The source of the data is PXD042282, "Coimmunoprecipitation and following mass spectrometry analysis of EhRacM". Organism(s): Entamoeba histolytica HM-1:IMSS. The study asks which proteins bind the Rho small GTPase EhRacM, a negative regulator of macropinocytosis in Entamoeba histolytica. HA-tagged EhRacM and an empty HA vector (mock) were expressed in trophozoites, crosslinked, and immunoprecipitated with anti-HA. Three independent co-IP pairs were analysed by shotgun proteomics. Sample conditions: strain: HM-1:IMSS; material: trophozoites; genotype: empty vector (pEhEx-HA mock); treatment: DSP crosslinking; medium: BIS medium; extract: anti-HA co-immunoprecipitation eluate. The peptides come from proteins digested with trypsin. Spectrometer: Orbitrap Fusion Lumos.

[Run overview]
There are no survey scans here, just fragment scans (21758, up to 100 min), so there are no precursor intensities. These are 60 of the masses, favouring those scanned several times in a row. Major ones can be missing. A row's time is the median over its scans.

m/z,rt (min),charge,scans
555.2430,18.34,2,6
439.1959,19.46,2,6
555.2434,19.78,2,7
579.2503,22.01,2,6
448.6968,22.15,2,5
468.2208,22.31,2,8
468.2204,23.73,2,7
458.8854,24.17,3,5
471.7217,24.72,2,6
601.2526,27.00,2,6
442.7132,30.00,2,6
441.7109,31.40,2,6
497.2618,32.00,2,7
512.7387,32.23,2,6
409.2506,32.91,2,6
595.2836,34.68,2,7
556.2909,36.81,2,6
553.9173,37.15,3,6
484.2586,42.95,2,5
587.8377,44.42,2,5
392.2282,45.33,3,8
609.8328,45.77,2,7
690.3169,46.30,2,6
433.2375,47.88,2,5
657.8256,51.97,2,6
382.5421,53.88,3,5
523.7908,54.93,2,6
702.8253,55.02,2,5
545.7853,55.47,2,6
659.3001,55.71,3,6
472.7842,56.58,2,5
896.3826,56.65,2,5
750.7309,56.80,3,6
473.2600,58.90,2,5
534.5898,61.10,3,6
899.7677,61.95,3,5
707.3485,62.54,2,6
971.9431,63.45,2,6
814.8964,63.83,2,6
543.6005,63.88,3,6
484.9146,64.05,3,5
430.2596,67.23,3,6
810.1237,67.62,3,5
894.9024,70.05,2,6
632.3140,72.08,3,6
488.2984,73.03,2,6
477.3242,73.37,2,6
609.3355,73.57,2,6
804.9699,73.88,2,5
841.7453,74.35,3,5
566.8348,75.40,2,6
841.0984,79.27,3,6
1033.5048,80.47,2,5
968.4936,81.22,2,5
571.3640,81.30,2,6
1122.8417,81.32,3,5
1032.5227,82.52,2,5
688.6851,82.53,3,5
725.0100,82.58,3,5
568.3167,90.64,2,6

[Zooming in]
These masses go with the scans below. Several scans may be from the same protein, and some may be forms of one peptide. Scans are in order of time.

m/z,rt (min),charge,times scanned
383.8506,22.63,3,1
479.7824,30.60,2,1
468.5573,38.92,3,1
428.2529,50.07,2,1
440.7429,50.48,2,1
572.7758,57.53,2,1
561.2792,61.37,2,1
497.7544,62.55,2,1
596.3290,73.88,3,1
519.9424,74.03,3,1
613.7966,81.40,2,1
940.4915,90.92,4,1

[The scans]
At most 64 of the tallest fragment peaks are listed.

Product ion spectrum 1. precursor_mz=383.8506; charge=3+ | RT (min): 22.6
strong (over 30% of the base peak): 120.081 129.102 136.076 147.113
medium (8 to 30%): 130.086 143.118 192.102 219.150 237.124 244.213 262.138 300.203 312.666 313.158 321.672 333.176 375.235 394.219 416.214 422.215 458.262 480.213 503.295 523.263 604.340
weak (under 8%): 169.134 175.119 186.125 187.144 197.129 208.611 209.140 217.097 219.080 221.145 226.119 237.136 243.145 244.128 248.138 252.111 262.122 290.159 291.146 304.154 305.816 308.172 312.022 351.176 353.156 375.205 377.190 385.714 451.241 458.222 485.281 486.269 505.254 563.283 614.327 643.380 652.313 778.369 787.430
Match: AVHNTFM(ox)ADK, probability 99%
Fragment assignments:
- 147.113: y1+
- 262.138: y2+
- 333.176: y3+
- 480.213: y4+
- 308.172: b3+
- 422.215: b4+
- 523.263: b5+
- 129.102: y1-H2O+
- 130.086: y1-NH3+
- 244.128: y2-H2O+
- 416.214: y4-CH4SO+
- 563.283: y5-CH4SO+
- 778.369: y7-CH4SO+
- 290.159: b3-H2O+
- 505.254: b5-H2O+
- 143.118: a2+
- 394.219: a4+
- 351.176: internal-VHN
- 353.156: internal-HNT
- 120.081: imm. F

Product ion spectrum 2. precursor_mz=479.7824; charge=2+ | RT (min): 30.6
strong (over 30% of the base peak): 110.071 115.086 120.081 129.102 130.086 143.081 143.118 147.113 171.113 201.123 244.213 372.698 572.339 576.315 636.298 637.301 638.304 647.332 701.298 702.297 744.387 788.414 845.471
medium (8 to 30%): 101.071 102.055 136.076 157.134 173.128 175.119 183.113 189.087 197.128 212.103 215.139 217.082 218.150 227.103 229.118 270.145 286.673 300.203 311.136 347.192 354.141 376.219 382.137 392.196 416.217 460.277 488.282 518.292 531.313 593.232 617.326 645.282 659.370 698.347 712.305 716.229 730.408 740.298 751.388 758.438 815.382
Match: ISSVPVTQK, probability 99%
Fragment assignments:
- 147.113: y1+
- 376.219: y3+
- 572.339: y5+
- 286.673: y5++
- 758.438: y7+
- 845.471: y8+
- 201.123: b2+
- 129.102: y1-H2O+
- 130.086: y1-NH3+
- 183.113: b2-H2O+
- 270.145: b3-H2O+
- 173.128: a2+
- 101.071: imm. Q

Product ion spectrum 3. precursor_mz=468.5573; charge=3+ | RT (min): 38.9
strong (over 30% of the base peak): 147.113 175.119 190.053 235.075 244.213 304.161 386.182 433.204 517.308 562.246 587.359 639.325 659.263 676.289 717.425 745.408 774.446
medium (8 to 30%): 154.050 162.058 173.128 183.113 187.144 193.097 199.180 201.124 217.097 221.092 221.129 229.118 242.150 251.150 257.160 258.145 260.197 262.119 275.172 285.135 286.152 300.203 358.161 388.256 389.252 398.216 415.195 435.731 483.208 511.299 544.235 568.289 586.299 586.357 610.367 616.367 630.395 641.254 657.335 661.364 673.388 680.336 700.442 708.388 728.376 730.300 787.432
Match: TFHLSAANEEER, probability 99%
Fragment assignments:
- 175.119: y1+
- 304.161: y2+
- 433.204: y3+
- 562.246: y4+
- 676.289: y5+
- 386.182: b3+
- 586.299: b5+
- 657.335: b6+
- 728.376: b7+
- 286.152: y2-H2O+
- 415.195: y3-H2O+
- 544.235: y4-H2O+
- 659.263: y5-NH3+
- 730.300: y6-NH3+
- 568.289: b5-H2O+
- 639.325: b6-H2O+
- 221.129: a2+
- 398.216: internal-FHL
Another precursor seems to contribute: YGSIQTIR [z=2] - b2+ 221.092, y3+ 389.252, y4+ 517.308, y5+ 630.395, y6+ 717.425, y7+ 774.446

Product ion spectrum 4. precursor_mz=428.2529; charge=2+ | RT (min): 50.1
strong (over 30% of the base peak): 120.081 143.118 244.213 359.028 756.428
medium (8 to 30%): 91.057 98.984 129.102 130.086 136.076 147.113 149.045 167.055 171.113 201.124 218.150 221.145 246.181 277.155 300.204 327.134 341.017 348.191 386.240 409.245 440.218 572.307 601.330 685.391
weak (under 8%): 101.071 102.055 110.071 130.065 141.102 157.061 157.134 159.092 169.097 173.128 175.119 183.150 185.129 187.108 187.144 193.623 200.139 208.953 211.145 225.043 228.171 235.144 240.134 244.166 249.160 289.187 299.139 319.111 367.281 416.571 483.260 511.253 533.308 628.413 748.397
Match: VALYYVK, probability 99%
Fragment assignments:
- 147.113: y1+
- 246.181: y2+
- 409.245: y3+
- 572.307: y4+
- 685.391: y5+
- 756.428: y6+
- 171.113: b2+
- 129.102: y1-H2O+
- 130.086: y1-NH3+
- 228.171: y2-H2O+
- 143.118: a2+
- 348.191: internal-ALY
- 440.218: internal-LYY
- 511.253: internal-ALYY
- 136.076: imm. Y

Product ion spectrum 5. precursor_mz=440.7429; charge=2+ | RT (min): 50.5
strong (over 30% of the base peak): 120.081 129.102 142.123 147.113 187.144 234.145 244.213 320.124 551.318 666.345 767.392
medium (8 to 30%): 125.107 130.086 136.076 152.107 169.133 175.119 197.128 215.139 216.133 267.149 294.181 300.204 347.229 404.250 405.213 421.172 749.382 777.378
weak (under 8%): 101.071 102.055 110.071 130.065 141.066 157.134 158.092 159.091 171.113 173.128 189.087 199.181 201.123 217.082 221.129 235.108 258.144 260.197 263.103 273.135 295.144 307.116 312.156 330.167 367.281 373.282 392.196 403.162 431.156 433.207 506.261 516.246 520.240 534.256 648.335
Match: LTDFGLSK, probability 50% / ITDFGLSK, probability 50%
Fragment assignments, assuming the first:
- 147.113: y1+
- 234.145: y2+
- 347.229: y3+
- 404.250: y4+
- 551.318: y5+
- 666.345: y6+
- 767.392: y7+
- 215.139: b2+
- 330.167: b3+
- 534.256: b5+
- 129.102: y1-H2O+
- 130.086: y1-NH3+
- 216.133: y2-H2O+
- 648.335: y6-H2O+
- 749.382: y7-H2O+
- 197.128: b2-H2O+
- 312.156: b3-H2O+
- 516.246: b5-H2O+
- 187.144: a2+
- 506.261: a5+
- 171.113: internal-GL
- 173.128: internal-LS-CO
- 189.087: internal-TD-CO
- 201.123: internal-LS
- 217.082: internal-TD
- 235.108: internal-DF-CO
- 258.144: internal-GLS
- 263.103: internal-DF
- 320.124: internal-DFG
- 405.213: internal-FGLS
- 421.172: internal-TDFG
- 433.207: internal-DFGL
- 120.081: imm. F

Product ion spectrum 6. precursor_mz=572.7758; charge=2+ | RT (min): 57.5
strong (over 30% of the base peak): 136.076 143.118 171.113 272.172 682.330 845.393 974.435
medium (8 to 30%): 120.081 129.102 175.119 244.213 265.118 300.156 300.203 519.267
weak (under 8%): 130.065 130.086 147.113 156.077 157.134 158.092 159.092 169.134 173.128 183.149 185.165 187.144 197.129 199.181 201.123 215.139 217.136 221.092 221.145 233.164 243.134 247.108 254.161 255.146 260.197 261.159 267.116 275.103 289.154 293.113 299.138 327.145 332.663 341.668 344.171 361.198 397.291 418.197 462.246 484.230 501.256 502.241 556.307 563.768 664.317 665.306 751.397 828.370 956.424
Match: GIEYYGTWR, probability 99%
Fragment assignments:
- 175.119: y1+
- 361.198: y2+
- 462.246: y3+
- 519.267: y4+
- 682.330: y5+
- 341.668: y5++
- 845.393: y6+
- 974.435: y7+
- 171.113: b2+
- 300.156: b3+
- 158.092: y1-NH3+
- 344.171: y2-NH3+
- 501.256: y4-H2O+
- 502.241: y4-NH3+
- 664.317: y5-H2O+
- 332.663: y5-H2O++
- 828.370: y6-NH3+
- 956.424: y7-H2O+
- 143.118: a2+
- 563.768: precursor-H2O++
- 215.139: internal-IE-CO
- 221.092: internal-YG
- 243.134: internal-IE
- 265.118: internal-EY-CO
- 275.103: internal-EY-H2O
- 293.113: internal-EY
- 136.076: imm. Y
- 159.092: imm. W

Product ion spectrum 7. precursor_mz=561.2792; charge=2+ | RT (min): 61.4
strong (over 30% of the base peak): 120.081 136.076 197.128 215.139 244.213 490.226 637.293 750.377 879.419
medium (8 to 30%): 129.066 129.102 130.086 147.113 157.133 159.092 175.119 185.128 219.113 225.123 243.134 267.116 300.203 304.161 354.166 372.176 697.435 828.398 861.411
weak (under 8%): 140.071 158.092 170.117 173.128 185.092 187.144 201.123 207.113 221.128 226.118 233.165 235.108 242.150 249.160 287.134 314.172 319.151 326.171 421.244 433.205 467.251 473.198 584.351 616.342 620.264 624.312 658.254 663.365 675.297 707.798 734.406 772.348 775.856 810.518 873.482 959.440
Match: EIELFGEER, probability 99%
Fragment assignments:
- 175.119: y1+
- 304.161: y2+
- 433.205: y3+
- 490.226: y4+
- 637.293: y5+
- 319.151: y5++
- 750.377: y6+
- 879.419: y7+
- 243.134: b2+
- 372.176: b3+
- 158.092: y1-NH3+
- 287.134: y2-NH3+
- 473.198: y4-NH3+
- 620.264: y5-NH3+
- 861.411: y7-H2O+
- 225.123: b2-H2O+
- 354.166: b3-H2O+
- 467.251: b4-H2O+
- 215.139: a2+
- 120.081: imm. F

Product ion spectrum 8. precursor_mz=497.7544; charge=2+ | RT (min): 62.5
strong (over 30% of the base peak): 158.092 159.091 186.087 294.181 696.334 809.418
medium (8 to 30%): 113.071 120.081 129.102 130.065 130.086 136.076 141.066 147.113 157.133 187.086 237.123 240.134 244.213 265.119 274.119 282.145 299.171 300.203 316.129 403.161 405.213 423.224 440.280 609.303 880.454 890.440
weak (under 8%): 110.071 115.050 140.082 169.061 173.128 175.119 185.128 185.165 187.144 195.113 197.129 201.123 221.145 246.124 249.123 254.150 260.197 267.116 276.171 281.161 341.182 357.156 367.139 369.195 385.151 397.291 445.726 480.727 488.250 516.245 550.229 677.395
Match: NALSWEFK, probability 99%
Fragment assignments:
- 147.113: y1+
- 294.181: y2+
- 423.224: y3+
- 609.303: y4+
- 696.334: y5+
- 809.418: y6+
- 405.213: y6++
- 880.454: y7+
- 186.087: b2+
- 299.171: b3+
- 129.102: y1-H2O+
- 130.086: y1-NH3+
- 276.171: y2-H2O+
- 169.061: b2-NH3+
- 281.161: b3-H2O+
- 282.145: b3-NH3+
- 158.092: a2+
- 157.133: internal-AL-CO
- 173.128: internal-LS-CO
- 185.128: internal-AL
- 201.123: internal-LS
- 246.124: internal-SW-CO
- 274.119: internal-SW
- 316.129: internal-WE
- 385.151: internal-SWE-H2O
- 403.161: internal-SWE
- 516.245: internal-LSWE
- 550.229: internal-SWEF
- 120.081: imm. F
- 159.091: imm. W

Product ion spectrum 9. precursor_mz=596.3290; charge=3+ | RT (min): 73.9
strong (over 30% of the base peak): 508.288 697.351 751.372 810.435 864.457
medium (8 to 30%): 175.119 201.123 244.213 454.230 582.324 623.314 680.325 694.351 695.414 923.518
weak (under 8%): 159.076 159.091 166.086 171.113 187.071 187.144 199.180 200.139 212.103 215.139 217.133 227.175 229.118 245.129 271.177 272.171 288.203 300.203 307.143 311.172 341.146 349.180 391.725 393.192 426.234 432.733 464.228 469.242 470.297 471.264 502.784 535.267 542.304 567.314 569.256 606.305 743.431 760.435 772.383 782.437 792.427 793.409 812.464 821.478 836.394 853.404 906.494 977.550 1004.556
Match: DIKPENILIGADGYLR, probability 99%
Fragment assignments:
- 175.119: y1+
- 288.203: y2+
- 508.288: y4+
- 623.314: y5+
- 694.351: y6+
- 751.372: y7+
- 864.457: y8+
- 432.733: y8++
- 229.118: b2+
- 697.351: b6+
- 349.180: b6++
- 810.435: b7+
- 923.518: b8+
- 271.177: y2-NH3+
- 680.325: b6-NH3+
- 792.427: b7-H2O+
- 793.409: b7-NH3+
- 906.494: b8-NH3+
- 201.123: a2+
- 782.437: a7+
- 159.076: internal-AD-CO
- 171.113: internal-IG
- 187.071: internal-AD
- 199.180: internal-IL-CO
- 227.175: internal-IL
- 341.146: internal-PEN
- 454.230: internal-PENI
- 469.242: internal-KPEN
- 567.314: internal-PENIL

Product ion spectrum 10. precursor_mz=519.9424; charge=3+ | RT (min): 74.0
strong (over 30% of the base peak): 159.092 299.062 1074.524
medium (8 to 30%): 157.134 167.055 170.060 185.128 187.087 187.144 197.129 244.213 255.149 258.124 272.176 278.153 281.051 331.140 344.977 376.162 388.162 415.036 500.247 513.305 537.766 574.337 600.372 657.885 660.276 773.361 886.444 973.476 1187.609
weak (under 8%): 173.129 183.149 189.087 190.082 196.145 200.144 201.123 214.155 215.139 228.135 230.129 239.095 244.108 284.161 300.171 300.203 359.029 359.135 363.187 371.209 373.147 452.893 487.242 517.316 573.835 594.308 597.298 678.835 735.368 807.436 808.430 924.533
Match: LAWLTSIIC(cam)HSEK, probability 99%
Fragment assignments:
- 363.187: y3+
- 500.247: y4+
- 660.276: y5+
- 773.361: y6+
- 886.444: y7+
- 973.476: y8+
- 487.242: y8++
- 1074.524: y9+
- 537.766: y9++
- 1187.609: y10+
- 594.308: y10++
- 185.128: b2+
- 371.209: b3+
- 678.835: y11-NH3++
- 157.134: a2+
- 159.092: imm. W

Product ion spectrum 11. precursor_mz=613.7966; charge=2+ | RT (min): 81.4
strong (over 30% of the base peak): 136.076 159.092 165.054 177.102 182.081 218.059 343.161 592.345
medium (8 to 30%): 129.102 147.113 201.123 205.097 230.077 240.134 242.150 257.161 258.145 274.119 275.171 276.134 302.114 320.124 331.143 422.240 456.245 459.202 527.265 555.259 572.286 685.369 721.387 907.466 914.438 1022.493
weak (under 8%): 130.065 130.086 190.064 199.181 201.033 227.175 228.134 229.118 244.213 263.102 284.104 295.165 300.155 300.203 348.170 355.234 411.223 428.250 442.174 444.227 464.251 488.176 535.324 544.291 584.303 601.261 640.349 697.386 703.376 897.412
Match: GFDWEGLFQK, probability 99%
Fragment assignments:
- 147.113: y1+
- 275.171: y2+
- 422.240: y3+
- 535.324: y4+
- 592.345: y5+
- 721.387: y6+
- 907.466: y7+
- 1022.493: y8+
- 205.097: b2+
- 320.124: b3+
- 129.102: y1-H2O+
- 130.086: y1-NH3+
- 257.161: y2-H2O+
- 258.145: y2-NH3+
- 703.376: y6-H2O+
- 302.114: b3-H2O+
- 177.102: a2+
- 300.155: internal-EGL
- 488.176: internal-DWEG
- 159.092: imm. W

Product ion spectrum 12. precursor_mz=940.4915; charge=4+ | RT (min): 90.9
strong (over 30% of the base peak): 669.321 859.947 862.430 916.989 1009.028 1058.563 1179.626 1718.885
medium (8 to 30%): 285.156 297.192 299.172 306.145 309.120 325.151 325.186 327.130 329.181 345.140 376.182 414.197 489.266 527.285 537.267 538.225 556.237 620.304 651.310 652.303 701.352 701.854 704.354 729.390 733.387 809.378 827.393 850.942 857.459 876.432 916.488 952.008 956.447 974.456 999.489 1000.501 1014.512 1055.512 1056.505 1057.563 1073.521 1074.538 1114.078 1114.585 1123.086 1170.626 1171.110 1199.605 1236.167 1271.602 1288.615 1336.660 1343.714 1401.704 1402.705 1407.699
Match: ETNPNISAFVSQIIEVNALPTIAHSIHPFEINDK, probability 99%
Fragment assignments:
- 376.182: y3+
- 489.266: y4+
- 862.430: y7+
- 999.489: y8+
- 1199.605: y10+
- 1336.660: y11+
- 1407.699: y12+
- 704.354: y12++
- 1718.885: y15+
- 859.947: y15++
- 916.488: y16++
- 952.008: y17++
- 1009.028: y18++
- 1058.563: y19++
- 1123.086: y20++
- 1179.626: y21++
- 1236.167: y22++
- 1343.714: y24++
- 345.140: b3+
- 556.237: b5+
- 669.321: b6+
- 827.393: b8+
- 974.456: b9+
- 1073.521: b10+
- 1288.615: b12+
- 1401.704: b13+
- 850.942: y15-H2O++
- 1114.078: y20-H2O++
- 1170.626: y21-H2O++
- 1171.110: y21-NH3++
- 327.130: b3-H2O+
- 538.225: b5-H2O+
- 651.310: b6-H2O+
- 809.378: b8-H2O+
- 956.447: b9-H2O+
- 1055.512: b10-H2O+
- 1056.505: b10-NH3+
- 285.156: internal-VNA
- 299.172: internal-NAL
- 306.145: internal-SAF
- 325.186: internal-PNI
- 329.181: internal-SQI
- 414.197: internal-EVNA
- 916.989: y16++ isotope
- 1114.585: y20-H2O++ isotope
- 1402.705: b13+ isotope

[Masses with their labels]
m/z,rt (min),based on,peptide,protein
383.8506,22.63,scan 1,AVHNTFM(ox)ADK,"Rap/Ran GTPase activating protein, putative (C4M954)"
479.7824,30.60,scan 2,ISSVPVTQK,PH-protein kinase domain containing protein (C4M2W0)
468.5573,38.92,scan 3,TFHLSAANEEER,PH-protein kinase domain containing protein (C4M2W0)
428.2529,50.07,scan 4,VALYYVK,"Rap/Ran GTPase activating protein, putative (C4M954)"
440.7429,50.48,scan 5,LTDFGLSK (I or L uncertain),PH-protein kinase domain containing protein (C4M2W0)
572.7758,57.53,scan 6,GIEYYGTWR,"Rap/Ran GTPase activating protein, putative (C4M954)"
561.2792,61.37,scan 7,EIELFGEER,"Rap/Ran GTPase activating protein, putative (C4M954)"
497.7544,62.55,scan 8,NALSWEFK,"Rap/Ran GTPase activating protein, putative (C4M954)"
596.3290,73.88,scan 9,DIKPENILIGADGYLR,PH-protein kinase domain containing protein (C4M2W0)
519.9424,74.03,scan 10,LAWLTSIIC(cam)HSEK,PH-protein kinase domain containing protein (C4M2W0)
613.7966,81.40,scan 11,GFDWEGLFQK,PH-protein kinase domain containing protein (C4M2W0)
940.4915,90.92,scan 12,ETNPNISAFVSQIIEVNALPTIAHSIHPFEINDK,"Rap/Ran GTPase activating protein, putative (C4M954)"

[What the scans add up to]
- Scans 1, 4, 6, 7, 8 and 12: 6 peptides of Rap/Ran GTPase activating protein, putative (EHI_139960, C4M954). These scans cover residues 1065-1073, 1100-1133, 1152-1158, 1181-1188, 1195-1203 and 1310-1319 of its 1362 residues.
- Scans 2, 3, 5, 9, 10 and 11: 6 peptides of PH-protein kinase domain containing protein (EHI_188930, C4M2W0). These scans cover residues 76-100, 108-116, 241-264 and 375-384 of its 433 residues.